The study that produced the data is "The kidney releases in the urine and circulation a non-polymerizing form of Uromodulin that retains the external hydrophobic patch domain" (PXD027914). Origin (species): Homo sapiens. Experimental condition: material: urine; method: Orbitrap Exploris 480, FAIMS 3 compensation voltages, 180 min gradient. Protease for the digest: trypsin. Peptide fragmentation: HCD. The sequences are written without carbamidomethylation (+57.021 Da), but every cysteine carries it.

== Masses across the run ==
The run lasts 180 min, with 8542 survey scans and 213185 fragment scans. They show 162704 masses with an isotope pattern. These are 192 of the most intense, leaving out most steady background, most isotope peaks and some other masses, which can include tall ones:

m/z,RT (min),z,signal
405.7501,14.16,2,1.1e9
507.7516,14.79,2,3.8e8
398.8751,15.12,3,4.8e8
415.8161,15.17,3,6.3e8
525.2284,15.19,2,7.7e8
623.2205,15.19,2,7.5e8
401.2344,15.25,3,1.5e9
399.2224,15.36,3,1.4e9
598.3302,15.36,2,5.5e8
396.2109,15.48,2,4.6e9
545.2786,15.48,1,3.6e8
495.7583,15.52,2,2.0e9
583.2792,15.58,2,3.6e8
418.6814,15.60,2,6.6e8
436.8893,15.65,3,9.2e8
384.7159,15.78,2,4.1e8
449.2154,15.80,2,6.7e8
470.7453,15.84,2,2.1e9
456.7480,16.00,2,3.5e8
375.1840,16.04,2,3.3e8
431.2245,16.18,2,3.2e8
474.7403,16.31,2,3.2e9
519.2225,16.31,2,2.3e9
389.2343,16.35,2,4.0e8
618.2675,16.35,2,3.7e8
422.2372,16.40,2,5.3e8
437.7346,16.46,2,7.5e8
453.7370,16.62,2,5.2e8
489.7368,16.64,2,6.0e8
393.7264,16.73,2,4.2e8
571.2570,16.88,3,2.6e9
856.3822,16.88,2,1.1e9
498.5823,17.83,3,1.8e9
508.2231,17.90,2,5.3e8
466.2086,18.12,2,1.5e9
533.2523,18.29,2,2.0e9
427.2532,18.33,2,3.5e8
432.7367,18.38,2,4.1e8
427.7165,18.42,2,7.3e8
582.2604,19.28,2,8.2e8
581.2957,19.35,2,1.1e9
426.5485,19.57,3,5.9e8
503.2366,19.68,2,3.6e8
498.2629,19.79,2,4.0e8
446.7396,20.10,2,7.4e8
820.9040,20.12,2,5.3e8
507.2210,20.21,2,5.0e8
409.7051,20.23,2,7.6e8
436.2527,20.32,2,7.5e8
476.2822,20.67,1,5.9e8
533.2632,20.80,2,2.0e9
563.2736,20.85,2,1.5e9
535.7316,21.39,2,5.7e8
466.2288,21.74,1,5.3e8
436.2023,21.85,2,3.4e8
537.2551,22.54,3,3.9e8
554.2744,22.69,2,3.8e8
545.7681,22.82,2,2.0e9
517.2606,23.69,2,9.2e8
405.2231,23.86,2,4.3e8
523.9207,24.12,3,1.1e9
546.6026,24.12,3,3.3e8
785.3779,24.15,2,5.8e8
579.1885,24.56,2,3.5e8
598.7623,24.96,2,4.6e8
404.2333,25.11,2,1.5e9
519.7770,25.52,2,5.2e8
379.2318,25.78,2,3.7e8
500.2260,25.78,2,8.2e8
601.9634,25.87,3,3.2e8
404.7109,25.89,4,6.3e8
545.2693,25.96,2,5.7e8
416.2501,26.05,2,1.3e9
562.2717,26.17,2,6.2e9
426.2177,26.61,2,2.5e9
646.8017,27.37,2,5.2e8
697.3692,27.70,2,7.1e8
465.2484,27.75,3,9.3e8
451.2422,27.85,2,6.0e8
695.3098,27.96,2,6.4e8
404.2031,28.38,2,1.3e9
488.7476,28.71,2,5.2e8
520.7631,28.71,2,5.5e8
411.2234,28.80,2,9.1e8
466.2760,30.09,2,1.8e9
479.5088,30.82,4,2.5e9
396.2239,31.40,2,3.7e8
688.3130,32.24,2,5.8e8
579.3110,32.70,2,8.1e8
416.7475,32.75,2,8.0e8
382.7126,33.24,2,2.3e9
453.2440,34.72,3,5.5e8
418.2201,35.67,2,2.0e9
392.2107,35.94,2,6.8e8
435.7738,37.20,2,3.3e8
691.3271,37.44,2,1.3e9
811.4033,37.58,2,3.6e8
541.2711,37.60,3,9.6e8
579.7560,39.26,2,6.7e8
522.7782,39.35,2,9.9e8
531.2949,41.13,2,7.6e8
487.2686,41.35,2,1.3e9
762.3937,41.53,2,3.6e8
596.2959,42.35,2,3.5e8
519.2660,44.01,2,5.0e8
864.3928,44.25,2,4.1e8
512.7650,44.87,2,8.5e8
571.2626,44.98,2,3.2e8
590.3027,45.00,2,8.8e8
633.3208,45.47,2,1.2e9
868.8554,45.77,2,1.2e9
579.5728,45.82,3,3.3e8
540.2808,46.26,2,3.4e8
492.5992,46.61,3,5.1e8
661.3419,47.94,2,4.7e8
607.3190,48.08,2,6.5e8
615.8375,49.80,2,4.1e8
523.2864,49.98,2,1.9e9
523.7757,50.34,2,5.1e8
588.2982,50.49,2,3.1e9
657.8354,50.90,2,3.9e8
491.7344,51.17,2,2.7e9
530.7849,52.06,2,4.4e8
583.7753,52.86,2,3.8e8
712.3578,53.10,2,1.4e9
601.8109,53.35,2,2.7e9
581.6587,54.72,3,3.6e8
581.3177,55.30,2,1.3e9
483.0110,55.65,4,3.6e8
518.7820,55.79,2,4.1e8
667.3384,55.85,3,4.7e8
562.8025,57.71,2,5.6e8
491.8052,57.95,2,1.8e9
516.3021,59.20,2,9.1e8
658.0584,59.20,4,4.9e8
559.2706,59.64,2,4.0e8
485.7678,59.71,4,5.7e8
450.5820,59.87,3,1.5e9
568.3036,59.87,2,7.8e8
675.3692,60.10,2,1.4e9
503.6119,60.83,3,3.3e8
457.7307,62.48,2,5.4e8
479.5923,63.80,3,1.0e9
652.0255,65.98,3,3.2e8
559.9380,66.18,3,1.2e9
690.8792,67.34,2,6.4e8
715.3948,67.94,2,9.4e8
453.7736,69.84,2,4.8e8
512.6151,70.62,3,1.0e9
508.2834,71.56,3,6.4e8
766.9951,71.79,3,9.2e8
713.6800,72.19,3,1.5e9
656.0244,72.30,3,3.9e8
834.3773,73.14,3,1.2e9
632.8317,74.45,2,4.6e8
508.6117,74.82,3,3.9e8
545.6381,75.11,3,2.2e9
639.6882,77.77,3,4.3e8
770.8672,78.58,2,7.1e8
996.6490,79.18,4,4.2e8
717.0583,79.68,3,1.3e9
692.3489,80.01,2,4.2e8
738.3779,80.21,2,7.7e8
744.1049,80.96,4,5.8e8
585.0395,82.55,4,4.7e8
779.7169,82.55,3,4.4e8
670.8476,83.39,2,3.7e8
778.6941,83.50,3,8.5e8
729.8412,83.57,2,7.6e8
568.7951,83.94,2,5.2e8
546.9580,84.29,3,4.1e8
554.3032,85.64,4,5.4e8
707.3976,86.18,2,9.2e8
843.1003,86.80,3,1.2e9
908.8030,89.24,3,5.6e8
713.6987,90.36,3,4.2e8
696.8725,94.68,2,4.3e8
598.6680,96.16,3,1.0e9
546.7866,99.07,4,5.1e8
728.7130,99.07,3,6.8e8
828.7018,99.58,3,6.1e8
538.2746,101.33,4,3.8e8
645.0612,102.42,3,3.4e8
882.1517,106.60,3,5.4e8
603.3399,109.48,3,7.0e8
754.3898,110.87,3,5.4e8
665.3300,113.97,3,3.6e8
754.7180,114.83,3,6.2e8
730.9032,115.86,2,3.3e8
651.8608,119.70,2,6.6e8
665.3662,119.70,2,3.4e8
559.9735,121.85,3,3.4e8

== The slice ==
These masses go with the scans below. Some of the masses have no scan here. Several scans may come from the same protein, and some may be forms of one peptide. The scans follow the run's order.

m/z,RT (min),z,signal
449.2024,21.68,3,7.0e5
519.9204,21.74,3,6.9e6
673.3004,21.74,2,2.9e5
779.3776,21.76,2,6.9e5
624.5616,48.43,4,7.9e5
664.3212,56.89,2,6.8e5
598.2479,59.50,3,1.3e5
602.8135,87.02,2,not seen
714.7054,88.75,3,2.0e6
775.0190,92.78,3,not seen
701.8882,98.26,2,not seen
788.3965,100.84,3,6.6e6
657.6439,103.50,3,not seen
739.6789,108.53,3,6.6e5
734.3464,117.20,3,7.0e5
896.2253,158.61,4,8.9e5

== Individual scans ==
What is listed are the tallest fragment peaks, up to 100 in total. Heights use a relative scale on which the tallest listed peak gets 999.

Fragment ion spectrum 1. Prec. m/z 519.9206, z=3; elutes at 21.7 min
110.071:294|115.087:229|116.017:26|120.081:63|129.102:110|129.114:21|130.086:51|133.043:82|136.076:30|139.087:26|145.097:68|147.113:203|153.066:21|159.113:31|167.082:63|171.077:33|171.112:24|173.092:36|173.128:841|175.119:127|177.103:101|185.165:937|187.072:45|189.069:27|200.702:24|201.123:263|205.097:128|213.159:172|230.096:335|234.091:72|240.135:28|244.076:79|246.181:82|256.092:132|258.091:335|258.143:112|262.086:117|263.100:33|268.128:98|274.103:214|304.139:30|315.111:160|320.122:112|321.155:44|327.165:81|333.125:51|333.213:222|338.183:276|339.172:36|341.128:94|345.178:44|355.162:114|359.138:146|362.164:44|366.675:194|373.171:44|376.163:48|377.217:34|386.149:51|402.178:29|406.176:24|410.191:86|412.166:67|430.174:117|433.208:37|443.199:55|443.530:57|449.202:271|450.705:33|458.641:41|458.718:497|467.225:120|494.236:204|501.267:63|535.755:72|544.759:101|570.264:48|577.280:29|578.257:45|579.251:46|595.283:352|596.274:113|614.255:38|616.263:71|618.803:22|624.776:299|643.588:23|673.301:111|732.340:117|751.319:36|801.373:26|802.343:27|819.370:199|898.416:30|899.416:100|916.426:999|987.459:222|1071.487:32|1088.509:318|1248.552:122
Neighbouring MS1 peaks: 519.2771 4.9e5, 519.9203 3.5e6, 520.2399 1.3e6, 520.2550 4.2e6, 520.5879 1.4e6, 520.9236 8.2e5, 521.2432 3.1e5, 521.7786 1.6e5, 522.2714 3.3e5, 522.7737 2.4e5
Peak annotations: 916.426: y7 | 185.165: a2 | 458.718: y7++ | 595.283: y4 | 258.091: internal PC | 230.096: internal PC-CO | 1088.509: y9 | 624.776: y10++ | 110.071: immonium H | 338.183: y2 | 449.202: y11+++ | 987.459: y8 | 494.236: y8++ | 819.370: y6 | 366.675: y5++ | 213.159: b2 | 315.111: internal CTA-H2O | 359.138: internal PCT | 175.119: y1 | 1248.552: y10 | 467.225: y3 | 430.174: internal PCTA | 732.340: y5 | 262.086: internal CT | 673.301: y11++ | 544.759: y9++ | 341.128: internal PCT-H2O | 410.191: y6++ | 133.043: immonium C(cam) | 244.076: internal CT-H2O | 234.091: internal CT-CO | 535.755: y9-H2O++ | 616.263: y10-NH3++ | 145.097: internal TA-CO | 333.125: internal CTA | 579.251: internal PSHQE | 578.257: y4-NH3 | 321.155: y2-NH3 | 173.092: internal TA | 1071.487: y9-NH3 | 136.076: immonium Y | 898.416: y7-H2O | 802.343: y6-NH3 | 129.114: immonium R
Interpretation: LVPCTAPSHQEYR, almost certain
Source protein: FRAS1-related extracellular matrix protein 2 (FREM2, Q5SZK8)

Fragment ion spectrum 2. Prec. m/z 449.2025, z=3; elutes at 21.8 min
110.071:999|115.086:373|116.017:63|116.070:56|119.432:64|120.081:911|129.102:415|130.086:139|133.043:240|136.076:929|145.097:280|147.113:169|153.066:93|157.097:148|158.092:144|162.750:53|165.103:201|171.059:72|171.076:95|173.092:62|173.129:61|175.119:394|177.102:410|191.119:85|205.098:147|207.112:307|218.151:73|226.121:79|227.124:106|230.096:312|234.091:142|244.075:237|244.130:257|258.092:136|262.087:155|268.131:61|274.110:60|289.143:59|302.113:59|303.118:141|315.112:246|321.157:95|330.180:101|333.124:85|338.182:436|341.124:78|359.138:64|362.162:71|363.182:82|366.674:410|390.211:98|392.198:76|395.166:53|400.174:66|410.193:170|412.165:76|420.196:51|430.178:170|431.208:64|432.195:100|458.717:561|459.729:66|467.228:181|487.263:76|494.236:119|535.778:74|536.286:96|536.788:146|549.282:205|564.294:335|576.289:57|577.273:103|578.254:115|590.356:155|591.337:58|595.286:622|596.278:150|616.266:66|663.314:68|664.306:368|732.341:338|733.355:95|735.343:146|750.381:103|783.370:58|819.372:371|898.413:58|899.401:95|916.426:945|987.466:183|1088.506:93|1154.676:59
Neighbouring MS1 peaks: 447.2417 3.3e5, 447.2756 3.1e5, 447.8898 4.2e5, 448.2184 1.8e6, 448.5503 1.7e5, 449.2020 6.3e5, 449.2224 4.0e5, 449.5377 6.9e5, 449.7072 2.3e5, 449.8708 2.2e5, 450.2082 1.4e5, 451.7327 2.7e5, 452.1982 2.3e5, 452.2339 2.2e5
Against scan 1, this peptide measures about 212.15 Da lighter. Recurring here: that scan's y5++, y6, y6++, y7, y7++, y8, y8++ and y9.
Peak annotations: 110.071: immonium H | 916.426: y7 | 136.076: immonium Y | 595.286: y4 | 458.717: y7++ | 338.182: y2 | 366.674: y5++ | 175.119: y1 | 819.372: y6 | 732.341: y5 | 230.096: a2 | 145.097: internal TA-CO | 315.112: internal CTA-H2O | 133.043: immonium C(cam) | 244.075: internal CT-H2O | 987.466: y8 | 467.228: y3 | 430.178: b4 | 410.193: y6++ | 262.087: internal CT | 158.092: y1-NH3 | 234.091: internal CT-CO | 258.092: b2 | 494.236: y8++ | 578.254: y4-NH3 | 577.273: y4-H2O | 321.157: y2-NH3 | 899.401: y7-NH3 | 1088.506: y9 | 333.124: internal CTA | 341.124: b3-H2O | 412.165: b4-H2O | 616.266: y10-NH3++ | 359.138: b3 | 173.092: internal TA | 289.143: y4-H2O++ | 898.413: y7-H2O | 395.166: internal HQE
Interpretation: PCTAPSHQEYR, almost certain
Source protein: FRAS1-related extracellular matrix protein 2 (FREM2, Q5SZK8)

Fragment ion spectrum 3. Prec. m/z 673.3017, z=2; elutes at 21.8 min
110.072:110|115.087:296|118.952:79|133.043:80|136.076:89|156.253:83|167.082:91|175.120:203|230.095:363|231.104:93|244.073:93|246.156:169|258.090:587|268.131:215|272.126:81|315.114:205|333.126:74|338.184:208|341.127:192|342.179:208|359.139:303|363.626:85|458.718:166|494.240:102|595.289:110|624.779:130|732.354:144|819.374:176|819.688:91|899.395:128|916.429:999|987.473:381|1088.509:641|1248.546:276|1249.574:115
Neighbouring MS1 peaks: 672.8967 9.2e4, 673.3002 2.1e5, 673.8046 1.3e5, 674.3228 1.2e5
The same neutral mass as scan 2, in a different charge state and at about the same time. Shared peaks include that scan's y4, y5, y6, y7, y7++, y8, y8++ and y9.
Peak annotations: 916.429: y7 | 1088.509: y9 | 258.090: b2 | 987.473: y8 | 230.095: a2 | 359.139: b3 | 1248.546: y10 | 338.184: y2 | 315.114: internal CTA-H2O | 175.120: y1 | 341.127: b3-H2O | 819.374: y6 | 458.718: y7++ | 732.354: y5 | 624.779: y10++ | 899.395: y7-NH3 | 110.072: immonium H | 595.289: y4 | 494.240: y8++ | 136.076: immonium Y | 133.043: immonium C(cam) | 333.126: internal CTA
Interpretation: PCTAPSHQEYR, almost certain
Source protein: FRAS1-related extracellular matrix protein 2 (FREM2, Q5SZK8)

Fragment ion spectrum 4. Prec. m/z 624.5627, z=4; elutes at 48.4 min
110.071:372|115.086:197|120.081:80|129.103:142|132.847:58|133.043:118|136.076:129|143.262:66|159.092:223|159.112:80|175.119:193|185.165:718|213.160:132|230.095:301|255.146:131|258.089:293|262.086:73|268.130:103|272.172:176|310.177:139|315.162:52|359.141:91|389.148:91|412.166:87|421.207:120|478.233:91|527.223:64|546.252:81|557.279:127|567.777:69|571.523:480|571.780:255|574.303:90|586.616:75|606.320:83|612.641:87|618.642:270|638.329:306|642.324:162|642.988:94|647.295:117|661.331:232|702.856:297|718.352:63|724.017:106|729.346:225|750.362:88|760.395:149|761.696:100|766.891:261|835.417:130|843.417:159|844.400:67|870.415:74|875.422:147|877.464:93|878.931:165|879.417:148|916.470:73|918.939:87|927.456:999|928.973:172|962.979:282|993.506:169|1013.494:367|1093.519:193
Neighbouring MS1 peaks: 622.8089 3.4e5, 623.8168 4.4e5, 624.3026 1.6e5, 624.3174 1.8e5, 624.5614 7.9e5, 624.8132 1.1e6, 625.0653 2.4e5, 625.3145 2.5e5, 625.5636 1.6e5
Relative to scan 1, this peptide measures about 937.48 Da heavier. The peaks in common include that scan's b2 and y1. Shifted by that mass, divided by the ion's charge: that scan's y5++ to 835.417 (y13++ here), y6++ to 878.931 (y14++ here), y7++ to 927.456 (y15++ here), y8++ to 962.979 (y16++ here), y9++ to 1013.494 (y17++ here).
Peak annotations: 927.456: y15++ | 185.165: a2 | 571.523: y19++++ | 110.071: immonium H | 1013.494: y17++ | 638.329: y10++ | 230.095: internal PC-CO | 702.856: y11++ | 258.089: internal PC | 962.979: y16++ | 618.642: y15+++ | 766.891: y12++ | 729.346: y18+++ | 175.119: y1 | 1093.519: y18++ | 272.172: y2 | 878.931: y14++ | 642.324: b6 | 843.417: y7 | 213.160: b2 | 255.146: y2-NH3 | 835.417: y13++ | 136.076: immonium Y | 557.279: y13+++ | 133.043: immonium C(cam) | 647.295: y5 | 761.696: y19+++ | 359.141: internal PCT | 918.939: y15-NH3++ | 546.252: y4 | 870.415: y14-NH3++ | 916.470: b16-NH3++ | 262.086: internal CT
Interpretation: LVPCTAPSHQEYRLPVTCNPR, almost certain
Source protein: FRAS1-related extracellular matrix protein 2 (FREM2, Q5SZK8)

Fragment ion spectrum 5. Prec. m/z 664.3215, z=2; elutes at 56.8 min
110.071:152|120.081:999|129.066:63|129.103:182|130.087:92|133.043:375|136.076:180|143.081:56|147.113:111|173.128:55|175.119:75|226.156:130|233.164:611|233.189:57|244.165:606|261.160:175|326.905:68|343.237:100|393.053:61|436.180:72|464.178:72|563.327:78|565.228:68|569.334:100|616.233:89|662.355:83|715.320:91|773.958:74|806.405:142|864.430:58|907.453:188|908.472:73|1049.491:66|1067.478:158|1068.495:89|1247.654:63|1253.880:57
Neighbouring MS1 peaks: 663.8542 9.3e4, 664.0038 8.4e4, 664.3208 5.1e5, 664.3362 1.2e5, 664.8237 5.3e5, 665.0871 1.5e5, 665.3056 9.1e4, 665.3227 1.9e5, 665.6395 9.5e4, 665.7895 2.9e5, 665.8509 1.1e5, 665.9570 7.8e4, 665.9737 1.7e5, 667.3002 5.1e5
Peak annotations: 120.081: immonium F | 233.164: a2 | 244.165: y2 | 133.043: immonium C(cam) | 907.453: y9 | 129.103: y1-H2O | 136.076: immonium Y | 261.160: b2 | 1067.478: y10 | 806.405: y8 | 226.156: y2-H2O | 147.113: y1 | 343.237: y3 | 130.087: y1-NH3 | 563.327: y5 | 129.066: internal GA
Interpretation: FLCTGADGYVPK, almost certain
Source protein: FRAS1-related extracellular matrix protein 2 (FREM2, Q5SZK8)

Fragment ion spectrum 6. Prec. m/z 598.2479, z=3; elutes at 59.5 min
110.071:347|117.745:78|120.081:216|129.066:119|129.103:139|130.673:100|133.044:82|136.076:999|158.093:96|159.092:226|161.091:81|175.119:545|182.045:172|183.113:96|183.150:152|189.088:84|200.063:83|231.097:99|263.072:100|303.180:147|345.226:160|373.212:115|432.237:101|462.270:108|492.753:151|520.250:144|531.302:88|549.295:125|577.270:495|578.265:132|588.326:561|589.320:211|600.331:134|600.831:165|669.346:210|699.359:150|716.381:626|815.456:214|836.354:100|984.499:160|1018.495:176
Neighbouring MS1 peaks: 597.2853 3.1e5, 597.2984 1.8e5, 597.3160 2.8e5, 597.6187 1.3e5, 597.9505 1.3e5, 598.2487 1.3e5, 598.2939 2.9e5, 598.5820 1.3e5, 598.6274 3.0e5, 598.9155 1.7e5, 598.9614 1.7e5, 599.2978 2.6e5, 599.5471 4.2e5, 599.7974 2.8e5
Peak annotations: no assignments
Interpretation: unassigned

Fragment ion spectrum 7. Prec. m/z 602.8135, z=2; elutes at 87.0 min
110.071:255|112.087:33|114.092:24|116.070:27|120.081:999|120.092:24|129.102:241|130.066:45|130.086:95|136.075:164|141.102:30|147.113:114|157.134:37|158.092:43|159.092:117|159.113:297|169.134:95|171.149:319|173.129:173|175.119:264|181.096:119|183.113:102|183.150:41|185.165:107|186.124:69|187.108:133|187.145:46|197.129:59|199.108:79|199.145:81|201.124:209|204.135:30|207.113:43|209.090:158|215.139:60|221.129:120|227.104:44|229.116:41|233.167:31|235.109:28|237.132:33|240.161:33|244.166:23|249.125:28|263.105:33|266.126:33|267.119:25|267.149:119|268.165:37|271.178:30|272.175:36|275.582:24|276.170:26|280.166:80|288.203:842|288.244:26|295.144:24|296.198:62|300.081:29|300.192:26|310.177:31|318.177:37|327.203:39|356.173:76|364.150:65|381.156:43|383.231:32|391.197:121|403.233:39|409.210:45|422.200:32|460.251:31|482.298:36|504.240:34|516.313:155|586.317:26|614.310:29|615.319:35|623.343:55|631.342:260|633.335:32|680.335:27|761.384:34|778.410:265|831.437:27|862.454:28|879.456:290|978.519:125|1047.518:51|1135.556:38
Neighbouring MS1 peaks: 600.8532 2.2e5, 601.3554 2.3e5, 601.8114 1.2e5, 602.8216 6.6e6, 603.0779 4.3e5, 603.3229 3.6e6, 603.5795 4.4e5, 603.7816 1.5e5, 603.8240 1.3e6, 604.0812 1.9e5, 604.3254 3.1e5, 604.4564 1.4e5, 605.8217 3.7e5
Peak annotations: 120.081: immonium F | 288.203: y2 | 879.456: y7 | 778.410: y6 | 175.119: y1 | 631.342: y5 | 201.124: internal VT | 173.129: internal VT-CO | 209.090: b2-H2O | 516.313: y4 | 978.519: y8 | 221.129: internal TF-CO | 183.113: internal VT-H2O | 169.134: internal PV-CO | 199.108: a2 | 364.150: internal TFD | 197.129: internal PV | 409.210: b4-H2O | 227.104: b2 | 158.092: y1-NH3 | 403.233: y3 | 761.384: y6-NH3 | 263.105: internal FD | 112.087: immonium R-NH3 | 271.178: y2-NH3 | 614.310: y5-NH3 | 235.109: internal FD-CO | 249.125: internal TF
Interpretation: EPVTFDLDIR, almost certain
Source protein: FRAS1-related extracellular matrix protein 2 (FREM2, Q5SZK8)

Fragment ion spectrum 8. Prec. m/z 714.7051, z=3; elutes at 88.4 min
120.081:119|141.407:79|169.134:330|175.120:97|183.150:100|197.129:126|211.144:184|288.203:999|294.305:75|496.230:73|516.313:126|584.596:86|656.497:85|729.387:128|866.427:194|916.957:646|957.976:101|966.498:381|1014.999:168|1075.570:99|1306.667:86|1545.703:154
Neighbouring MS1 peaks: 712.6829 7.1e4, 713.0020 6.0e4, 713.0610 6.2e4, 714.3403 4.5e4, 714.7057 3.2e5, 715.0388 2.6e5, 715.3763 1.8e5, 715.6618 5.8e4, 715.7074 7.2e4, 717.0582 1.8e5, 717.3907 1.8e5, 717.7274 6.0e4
Compared with scan 7, this peptide measures about 937.48 Da heavier. The peaks in common include that scan's y1, y2 and y4.
Peak annotations: 288.203: y2 | 916.957: y15++ | 966.498: y16++ | 169.134: internal PV-CO | 866.427: y14++ | 211.144: b2 | 1014.999: y17++ | 729.387: y12++ | 516.313: y4 | 197.129: internal PV | 120.081: immonium F | 957.976: y16-NH3++ | 183.150: a2 | 1075.570: y9 | 175.120: y1
Interpretation: LPVTCNPREPVTFDLDIR, almost certain
Source protein: FRAS1-related extracellular matrix protein 2 (FREM2, Q5SZK8)

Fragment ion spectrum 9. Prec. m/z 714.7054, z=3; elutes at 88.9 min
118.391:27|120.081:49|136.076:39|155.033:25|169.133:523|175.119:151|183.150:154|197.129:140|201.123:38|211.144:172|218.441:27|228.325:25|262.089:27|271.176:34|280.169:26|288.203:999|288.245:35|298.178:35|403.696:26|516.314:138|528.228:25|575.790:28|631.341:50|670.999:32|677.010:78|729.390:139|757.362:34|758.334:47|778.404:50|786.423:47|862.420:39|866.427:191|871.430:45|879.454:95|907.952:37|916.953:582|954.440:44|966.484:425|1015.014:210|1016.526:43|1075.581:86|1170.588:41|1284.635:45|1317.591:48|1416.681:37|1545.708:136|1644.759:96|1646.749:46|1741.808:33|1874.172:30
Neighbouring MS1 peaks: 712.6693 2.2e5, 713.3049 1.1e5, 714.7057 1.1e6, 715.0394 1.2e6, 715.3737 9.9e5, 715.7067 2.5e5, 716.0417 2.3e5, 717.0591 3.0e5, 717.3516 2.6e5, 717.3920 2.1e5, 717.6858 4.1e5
The same precursor as scan 8. Shared peaks include that scan's y2, y4, y9, y12++, y14++, y15++, y16++ and y17++.
Peak annotations: 288.203: y2 | 916.953: y15++ | 169.133: internal PV-CO | 966.484: y16++ | 1015.014: y17++ | 866.427: y14++ | 211.144: b2 | 183.150: a2 | 175.119: y1 | 197.129: internal PV | 729.390: y12++ | 516.314: y4 | 879.454: y7 | 1075.581: y9 | 677.010: y17+++ | 631.341: y5 | 778.404: y6 | 120.081: immonium F | 201.123: internal VT | 907.952: y15-H2O++ | 298.178: internal PVT | 271.176: y2-NH3
Interpretation: LPVTCNPREPVTFDLDIR, almost certain
Source protein: FRAS1-related extracellular matrix protein 2 (FREM2, Q5SZK8)

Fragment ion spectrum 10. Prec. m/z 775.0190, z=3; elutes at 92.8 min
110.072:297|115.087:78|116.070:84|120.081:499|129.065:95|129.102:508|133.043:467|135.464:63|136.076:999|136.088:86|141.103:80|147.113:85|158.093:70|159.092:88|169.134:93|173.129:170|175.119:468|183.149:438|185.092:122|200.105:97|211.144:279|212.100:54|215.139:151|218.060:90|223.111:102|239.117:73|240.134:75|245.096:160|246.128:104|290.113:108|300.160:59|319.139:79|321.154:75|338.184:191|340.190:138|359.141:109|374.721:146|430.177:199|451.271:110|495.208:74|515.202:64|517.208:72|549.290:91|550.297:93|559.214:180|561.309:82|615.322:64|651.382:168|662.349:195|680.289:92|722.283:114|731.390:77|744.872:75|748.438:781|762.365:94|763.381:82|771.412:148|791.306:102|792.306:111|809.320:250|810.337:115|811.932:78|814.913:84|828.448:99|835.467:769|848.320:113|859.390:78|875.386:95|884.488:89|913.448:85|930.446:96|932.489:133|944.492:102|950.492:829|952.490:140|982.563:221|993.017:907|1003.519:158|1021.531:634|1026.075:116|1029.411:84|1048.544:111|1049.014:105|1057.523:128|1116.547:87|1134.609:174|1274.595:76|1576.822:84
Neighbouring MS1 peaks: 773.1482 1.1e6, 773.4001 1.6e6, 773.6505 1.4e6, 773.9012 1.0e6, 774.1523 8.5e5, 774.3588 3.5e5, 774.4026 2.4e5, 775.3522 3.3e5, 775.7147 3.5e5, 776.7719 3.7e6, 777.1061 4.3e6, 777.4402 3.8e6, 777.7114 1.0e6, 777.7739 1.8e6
Peak annotations: 136.076: immonium Y | 950.492: y8 | 748.438: y6 | 835.467: y7 | 1021.531: y9 | 175.119: y1 | 133.043: immonium C(cam) | 809.320: b7 | 430.177: internal PM[+15.9949]NA | 338.184: y2 | 1134.609: y10 | 651.382: y5 | 1003.519: y9-H2O | 374.721: y6++ | 932.489: y8-H2O | 722.283: internal PM[+15.9949]NAEY | 451.271: y3 | 359.141: internal PM[+15.9949]N | 223.111: a2 | 791.306: b7-H2O | 1029.411: b9 | 321.154: y2-NH3 | 158.093: y1-NH3
Interpretation: YSPM[+15.9949]NAEYGCLADSPSLLYR, almost certain
Source protein: FRAS1-related extracellular matrix protein 2 (FREM2, Q5SZK8)

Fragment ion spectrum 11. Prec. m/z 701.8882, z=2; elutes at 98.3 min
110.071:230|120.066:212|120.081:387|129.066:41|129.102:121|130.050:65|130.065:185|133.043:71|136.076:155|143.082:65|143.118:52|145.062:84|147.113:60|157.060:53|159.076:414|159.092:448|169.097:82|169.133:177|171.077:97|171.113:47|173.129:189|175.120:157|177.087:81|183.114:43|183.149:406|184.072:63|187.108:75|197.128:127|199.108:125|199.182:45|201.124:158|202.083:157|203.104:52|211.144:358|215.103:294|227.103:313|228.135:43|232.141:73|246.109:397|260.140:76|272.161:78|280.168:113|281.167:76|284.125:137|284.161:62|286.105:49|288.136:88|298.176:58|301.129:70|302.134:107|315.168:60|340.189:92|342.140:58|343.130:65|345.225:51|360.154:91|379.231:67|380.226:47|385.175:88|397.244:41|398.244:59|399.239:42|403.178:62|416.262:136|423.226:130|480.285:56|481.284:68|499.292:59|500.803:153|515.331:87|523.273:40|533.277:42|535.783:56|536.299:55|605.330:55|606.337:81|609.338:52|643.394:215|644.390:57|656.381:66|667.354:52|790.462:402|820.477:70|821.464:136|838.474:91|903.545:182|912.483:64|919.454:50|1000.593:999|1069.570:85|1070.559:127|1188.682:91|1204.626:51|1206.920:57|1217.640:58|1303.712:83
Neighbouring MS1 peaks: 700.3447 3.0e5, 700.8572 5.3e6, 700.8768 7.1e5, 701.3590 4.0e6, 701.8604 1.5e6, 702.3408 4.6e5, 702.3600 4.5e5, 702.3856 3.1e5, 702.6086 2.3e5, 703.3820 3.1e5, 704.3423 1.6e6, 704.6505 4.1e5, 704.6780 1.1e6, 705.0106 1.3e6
Peak annotations: 1000.593: y9 | 790.462: y7 | 120.081: immonium F | 215.103: b2 | 643.394: y6 | 903.545: y8 | 175.120: y1 | 500.803: y9++ | 284.125: b3-H2O | 416.262: y4 | 302.134: b3 | 1188.682: y11 | 385.175: b4-H2O | 515.331: y5 | 1303.712: y12 | 187.108: a2 | 232.141: y2 | 656.381: internal PLFQVA | 403.178: b4 | 345.225: y3 | 399.239: y4-NH3
Interpretation: VDSTPLFQVALGR, almost certain
Source protein: FRAS1-related extracellular matrix protein 2 (FREM2, Q5SZK8)

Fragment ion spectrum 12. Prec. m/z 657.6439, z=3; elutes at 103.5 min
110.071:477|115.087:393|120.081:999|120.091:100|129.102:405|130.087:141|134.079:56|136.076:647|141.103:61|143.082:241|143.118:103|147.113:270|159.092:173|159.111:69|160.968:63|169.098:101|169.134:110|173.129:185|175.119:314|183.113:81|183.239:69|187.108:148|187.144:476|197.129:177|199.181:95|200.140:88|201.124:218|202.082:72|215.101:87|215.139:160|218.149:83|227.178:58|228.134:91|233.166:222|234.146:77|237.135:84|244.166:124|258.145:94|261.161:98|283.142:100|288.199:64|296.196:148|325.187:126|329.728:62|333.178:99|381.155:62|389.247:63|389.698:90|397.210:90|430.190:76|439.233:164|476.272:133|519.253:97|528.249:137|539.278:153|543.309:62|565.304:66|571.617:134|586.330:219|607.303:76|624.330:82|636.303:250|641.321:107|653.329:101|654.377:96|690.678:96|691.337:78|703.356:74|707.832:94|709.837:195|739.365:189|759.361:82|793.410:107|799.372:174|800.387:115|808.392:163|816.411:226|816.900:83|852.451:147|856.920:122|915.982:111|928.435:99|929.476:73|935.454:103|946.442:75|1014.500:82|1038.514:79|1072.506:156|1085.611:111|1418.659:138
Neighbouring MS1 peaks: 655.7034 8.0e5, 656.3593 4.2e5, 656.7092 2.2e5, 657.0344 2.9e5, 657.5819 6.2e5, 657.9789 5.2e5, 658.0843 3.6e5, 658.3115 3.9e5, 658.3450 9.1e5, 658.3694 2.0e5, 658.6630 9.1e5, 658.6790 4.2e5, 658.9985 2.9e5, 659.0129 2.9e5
Peak annotations: 120.081: immonium F | 136.076: immonium Y | 129.102: y1-H2O | 147.113: y1 | 636.303: y5 | 799.372: y6 | 439.233: internal PVQN | 539.278: b5 | 187.108: a2 | 130.087: y1-NH3 | 476.272: y4 | 325.187: internal PVQ | 653.329: b6 | 928.435: y7-H2O | 258.145: y2-H2O | 707.832: y12-H2O++ | 215.101: b2 | 946.442: y7 | 389.247: y3
Interpretation: VDPVQNLGDSFYCSIEK, almost certain
Source protein: FRAS1-related extracellular matrix protein 2 (FREM2, Q5SZK8)

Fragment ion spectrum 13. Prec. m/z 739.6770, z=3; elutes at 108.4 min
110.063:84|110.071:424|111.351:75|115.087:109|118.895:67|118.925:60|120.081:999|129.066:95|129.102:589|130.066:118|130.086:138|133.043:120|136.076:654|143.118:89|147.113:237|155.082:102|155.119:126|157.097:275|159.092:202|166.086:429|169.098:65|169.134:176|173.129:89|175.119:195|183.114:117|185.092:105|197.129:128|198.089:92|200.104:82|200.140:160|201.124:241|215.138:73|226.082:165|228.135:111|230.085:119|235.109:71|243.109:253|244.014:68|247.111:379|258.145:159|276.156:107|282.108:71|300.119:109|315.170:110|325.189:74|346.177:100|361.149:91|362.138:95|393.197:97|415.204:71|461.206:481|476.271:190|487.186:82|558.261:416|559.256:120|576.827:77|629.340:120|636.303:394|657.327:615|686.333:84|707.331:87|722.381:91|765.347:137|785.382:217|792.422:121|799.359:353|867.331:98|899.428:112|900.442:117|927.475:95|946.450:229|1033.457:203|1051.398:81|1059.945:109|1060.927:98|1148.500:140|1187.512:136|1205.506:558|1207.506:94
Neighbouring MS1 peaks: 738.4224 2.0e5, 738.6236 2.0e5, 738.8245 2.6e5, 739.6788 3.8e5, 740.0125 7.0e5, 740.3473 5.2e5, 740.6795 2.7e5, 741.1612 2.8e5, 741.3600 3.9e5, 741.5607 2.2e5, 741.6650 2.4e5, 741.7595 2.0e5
Compared with scan 12, this peptide measures about 246.10 Da heavier. Recurring here: scan 12's y1, y4, y5, y6 and y7. Moved by the same mass: that scan's b2 to 461.206 (b4 here), b5 to 785.382 (b7 here), b6 to 899.428 (b8 here).
Peak annotations: 120.081: immonium F | 136.076: immonium Y | 657.327: b6 | 129.102: y1-H2O | 1205.506: y10 | 461.206: b4 | 558.261: b5 | 636.303: y5 | 247.111: b2 | 799.359: y6 | 243.109: internal QN | 201.124: internal SI | 147.113: y1 | 946.450: y7 | 785.382: b7 | 1033.457: y8 | 476.271: y4 | 169.134: internal PV-CO | 200.140: internal VQ-CO | 258.145: y2-H2O | 1148.500: y9 | 130.086: y1-NH3 | 1187.512: y10-H2O | 197.129: internal PV | 133.043: immonium C(cam) | 130.066: y2-NH3++ | 183.114: b2-CH4SO | 899.428: b8 | 228.135: internal VQ | 276.156: y2 | 346.177: b3 | 362.138: internal M[+15.9949]VD | 173.129: internal SI-CO | 325.189: internal PVQ | 235.109: internal SF
Interpretation: VM[+15.9949]VDPVQNLGDSFYCSIEK, almost certain
Source protein: FRAS1-related extracellular matrix protein 2 (FREM2, Q5SZK8)

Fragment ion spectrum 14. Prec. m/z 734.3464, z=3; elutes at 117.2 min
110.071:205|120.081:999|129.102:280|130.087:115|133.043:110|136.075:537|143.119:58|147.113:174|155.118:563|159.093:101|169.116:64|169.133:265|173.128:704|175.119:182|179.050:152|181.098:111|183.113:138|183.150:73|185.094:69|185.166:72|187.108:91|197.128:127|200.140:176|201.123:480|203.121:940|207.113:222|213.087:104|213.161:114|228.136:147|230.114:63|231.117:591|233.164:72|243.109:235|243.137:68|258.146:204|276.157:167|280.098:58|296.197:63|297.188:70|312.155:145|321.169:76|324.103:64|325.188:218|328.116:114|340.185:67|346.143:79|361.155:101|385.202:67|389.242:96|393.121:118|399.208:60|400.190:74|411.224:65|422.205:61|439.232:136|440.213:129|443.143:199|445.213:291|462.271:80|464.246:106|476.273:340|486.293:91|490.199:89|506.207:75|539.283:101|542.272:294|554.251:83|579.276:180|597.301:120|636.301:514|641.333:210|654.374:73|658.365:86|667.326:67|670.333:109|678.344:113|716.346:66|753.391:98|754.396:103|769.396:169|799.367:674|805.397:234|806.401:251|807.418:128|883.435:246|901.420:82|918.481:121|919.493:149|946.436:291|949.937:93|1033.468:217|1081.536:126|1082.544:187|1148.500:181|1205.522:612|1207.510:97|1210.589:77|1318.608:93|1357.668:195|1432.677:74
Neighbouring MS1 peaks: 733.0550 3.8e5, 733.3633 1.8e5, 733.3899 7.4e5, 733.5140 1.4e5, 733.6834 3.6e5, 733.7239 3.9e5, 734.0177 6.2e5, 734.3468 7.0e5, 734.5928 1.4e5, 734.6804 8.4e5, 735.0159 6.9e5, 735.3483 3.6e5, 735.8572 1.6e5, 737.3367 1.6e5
Relative to scan 13, this peptide measures about 15.99 Da lighter. The peaks in common include that scan's y2, y4, y5, y6, y7, y8, y9 and y10. Shifted by that mass: that scan's b2 to 231.117, b4 to 445.213, b5 to 542.272, b6 to 641.333, b7 to 769.396.
Peak annotations: 120.081: immonium F | 203.121: a2 | 173.128: internal SI-CO | 799.367: y6 | 1205.522: y10 | 231.117: b2 | 136.075: immonium Y | 636.301: y5 | 201.123: internal SI | 476.273: y4 | 542.272: b5 | 445.213: b4 | 946.436: y7 | 129.102: y1-H2O | 169.133: internal PV-CO | 883.435: b8 | 243.109: internal QN | 325.188: internal PVQ | 1033.468: y8 | 641.333: b6 | 258.146: y2-H2O | 1148.500: y9 | 200.140: internal VQ-CO | 147.113: y1 | 769.396: b7 | 276.157: y2 | 228.136: internal VQ | 312.155: internal VDP | 183.113: internal SI-H2O | 439.232: internal PVQN | 440.213: internal DPVQ | 197.128: internal PV | 130.087: y1-NH3 | 133.043: immonium C(cam) | 213.087: internal DP | 361.155: internal CSI | 389.242: y3 | 1318.608: y11 | 490.199: internal CSIE | 346.143: internal MVD | 400.190: y6++ | 185.094: internal DP-CO | 243.137: internal IE | 411.224: internal VDPV | 324.103: internal YC
Interpretation: VMVDPVQNLGDSFYCSIEK, almost certain
Source protein: FRAS1-related extracellular matrix protein 2 (FREM2, Q5SZK8)

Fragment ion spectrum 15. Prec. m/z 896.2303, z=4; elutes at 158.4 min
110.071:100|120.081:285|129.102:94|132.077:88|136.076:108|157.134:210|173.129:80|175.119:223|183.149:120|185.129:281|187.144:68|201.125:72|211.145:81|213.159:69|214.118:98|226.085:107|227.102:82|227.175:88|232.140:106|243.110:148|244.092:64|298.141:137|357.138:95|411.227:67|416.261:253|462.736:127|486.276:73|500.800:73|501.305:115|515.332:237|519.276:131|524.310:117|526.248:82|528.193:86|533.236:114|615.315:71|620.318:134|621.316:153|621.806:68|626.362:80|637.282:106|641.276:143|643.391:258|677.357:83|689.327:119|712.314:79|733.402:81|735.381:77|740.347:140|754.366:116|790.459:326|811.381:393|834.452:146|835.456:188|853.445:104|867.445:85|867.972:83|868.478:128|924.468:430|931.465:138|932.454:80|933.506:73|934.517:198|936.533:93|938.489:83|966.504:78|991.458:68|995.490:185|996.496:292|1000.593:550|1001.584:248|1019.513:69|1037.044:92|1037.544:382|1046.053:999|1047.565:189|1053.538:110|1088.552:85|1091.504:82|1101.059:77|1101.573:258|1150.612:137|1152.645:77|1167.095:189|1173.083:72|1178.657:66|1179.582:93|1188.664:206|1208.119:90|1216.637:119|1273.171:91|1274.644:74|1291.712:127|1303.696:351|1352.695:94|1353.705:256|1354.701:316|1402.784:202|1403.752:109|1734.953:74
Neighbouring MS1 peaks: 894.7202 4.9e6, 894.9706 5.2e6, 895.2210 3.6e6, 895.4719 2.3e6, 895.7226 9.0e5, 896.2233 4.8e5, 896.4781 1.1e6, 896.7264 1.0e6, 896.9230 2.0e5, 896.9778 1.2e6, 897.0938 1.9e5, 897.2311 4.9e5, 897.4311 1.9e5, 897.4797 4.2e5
Against scan 11, this peptide measures about 2179.13 Da heavier. The peaks in common include that scan's y4, y5, y6, y7, y9, y9++, y11 and y12.
Peak annotations: 1046.053: y20++ | 1000.593: y9 | 924.468: b9 | 811.381: b8 | 1037.544: b10 | 1303.696: y12 | 790.459: y7 | 120.081: immonium F | 185.129: b2 | 1101.573: y21-NH3++ | 643.391: y6 | 416.261: y4 | 515.332: y5 | 175.119: y1 | 157.134: a2 | 1188.664: y11 | 1402.784: y13 | 1167.095: y22++ | 243.110: internal NQ | 740.347: b7 | 298.141: internal PEA | 868.478: y16++ isotope | 183.149: internal PL-CO | 1216.637: y23++ | 524.310: internal PEAIL | 232.140: y2 | 214.118: internal VN | 357.138: internal PGSD | 1037.044: y20-H2O++ | 1273.171: y24++ | 1208.119: y23-NH3++ | 227.175: internal IL | 867.972: y16++ | 227.102: internal PE | 211.145: internal PL | 626.362: y6-NH3 | 1101.059: y21-H2O++ | 1734.953: y16 | 500.800: y9++ | 213.159: internal LV
Interpretation: LAVDDPEAILLVNQPGSDGFKVDSTPLFQVALGR, almost certain
Source protein: FRAS1-related extracellular matrix protein 2 (FREM2, Q5SZK8)

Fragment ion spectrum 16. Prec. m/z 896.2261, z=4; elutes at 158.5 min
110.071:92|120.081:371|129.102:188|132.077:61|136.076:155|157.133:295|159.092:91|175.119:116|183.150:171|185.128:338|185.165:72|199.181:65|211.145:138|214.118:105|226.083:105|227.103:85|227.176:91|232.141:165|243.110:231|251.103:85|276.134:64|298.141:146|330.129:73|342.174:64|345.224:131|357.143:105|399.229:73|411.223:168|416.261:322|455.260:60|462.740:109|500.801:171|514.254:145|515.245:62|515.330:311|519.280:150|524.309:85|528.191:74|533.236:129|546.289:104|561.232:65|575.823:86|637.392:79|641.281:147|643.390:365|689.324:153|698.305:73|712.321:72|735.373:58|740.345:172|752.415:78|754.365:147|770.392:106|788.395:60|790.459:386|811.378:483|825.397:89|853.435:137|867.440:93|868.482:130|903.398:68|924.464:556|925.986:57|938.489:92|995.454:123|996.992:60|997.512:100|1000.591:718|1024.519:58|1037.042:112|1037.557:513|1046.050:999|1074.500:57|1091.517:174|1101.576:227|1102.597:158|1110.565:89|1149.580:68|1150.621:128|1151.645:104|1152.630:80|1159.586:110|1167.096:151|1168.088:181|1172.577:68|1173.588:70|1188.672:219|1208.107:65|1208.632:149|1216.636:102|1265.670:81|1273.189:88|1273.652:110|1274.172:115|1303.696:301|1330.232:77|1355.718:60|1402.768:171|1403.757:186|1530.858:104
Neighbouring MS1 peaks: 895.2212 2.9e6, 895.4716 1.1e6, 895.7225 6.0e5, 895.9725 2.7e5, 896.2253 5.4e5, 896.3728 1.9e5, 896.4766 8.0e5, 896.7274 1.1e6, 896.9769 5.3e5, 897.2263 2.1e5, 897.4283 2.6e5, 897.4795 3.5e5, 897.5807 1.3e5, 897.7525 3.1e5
The same precursor as scan 15 and at about the same time. The peaks in common include scan 15's y9++, y11, y12, y13, y20++, y22++, y23++ and y24++.
Peak annotations: 1046.050: y20++ | 1000.591: y9 | 924.464: b9 | 1037.557: b10 | 811.378: b8 | 790.459: y7 | 120.081: immonium F | 643.390: y6 | 185.128: b2 | 416.261: y4 | 515.330: y5 | 1303.696: y12 | 157.133: a2 | 243.110: internal NQ | 1101.576: y21-NH3++ | 1188.672: y11 | 740.345: b7 | 183.150: internal PL-CO | 500.801: y9++ | 1402.768: y13 | 411.223: internal PEAI | 232.141: y2 | 1167.096: y22++ | 298.141: internal PEA | 514.254: b5 | 211.145: internal PL | 345.224: y3 | 1150.621: b11 | 175.119: y1 | 1037.042: y20-H2O++ | 214.118: internal VN | 1530.858: y14 | 1216.636: y23++ | 997.512: y19++ | 227.176: internal IL | 1273.189: y24++ | 227.103: internal PE | 524.309: internal PEAIL | 637.392: internal PEAILL | 399.229: b4 | 330.129: internal VDD | 561.232: internal PGSDGF | 199.181: internal IL-CO | 1208.107: y23-NH3++ | 276.134: internal FQ | 342.174: internal VNQ | 455.260: internal LVNQ
Interpretation: LAVDDPEAILLVNQPGSDGFKVDSTPLFQVALGR, almost certain
Source protein: FRAS1-related extracellular matrix protein 2 (FREM2, Q5SZK8)

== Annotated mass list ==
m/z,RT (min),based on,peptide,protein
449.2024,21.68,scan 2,PCTAPSHQEYR,FREM2
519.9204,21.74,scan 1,LVPCTAPSHQEYR,FREM2
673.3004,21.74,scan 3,PCTAPSHQEYR,FREM2
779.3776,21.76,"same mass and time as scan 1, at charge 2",LVPCTAPSHQEYR,FREM2
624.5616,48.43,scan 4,LVPCTAPSHQEYRLPVTCNPR,FREM2
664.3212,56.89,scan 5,FLCTGADGYVPK,FREM2
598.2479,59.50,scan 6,unassigned,-
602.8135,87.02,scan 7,EPVTFDLDIR,FREM2
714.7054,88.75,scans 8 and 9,LPVTCNPREPVTFDLDIR,FREM2
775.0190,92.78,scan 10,YSPM[+15.9949]NAEYGCLADSPSLLYR,FREM2
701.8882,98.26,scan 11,VDSTPLFQVALGR,FREM2
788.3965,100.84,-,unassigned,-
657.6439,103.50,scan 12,VDPVQNLGDSFYCSIEK,FREM2
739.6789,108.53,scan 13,VM[+15.9949]VDPVQNLGDSFYCSIEK,FREM2
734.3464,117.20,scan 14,VMVDPVQNLGDSFYCSIEK,FREM2
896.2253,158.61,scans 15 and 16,LAVDDPEAILLVNQPGSDGFKVDSTPLFQVALGR,FREM2

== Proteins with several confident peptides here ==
- Scans 1, 2, 3, 4, 5, 7, 8, 9, 10, 11, 12, 13, 14, 15 and 16: 11 peptides of FRAS1-related extracellular matrix protein 2 (FREM2, Q5SZK8). These scans cover residues 2815-2845, 2898-2916, 2918-2949 and 2974-3007 of its 3169 residues.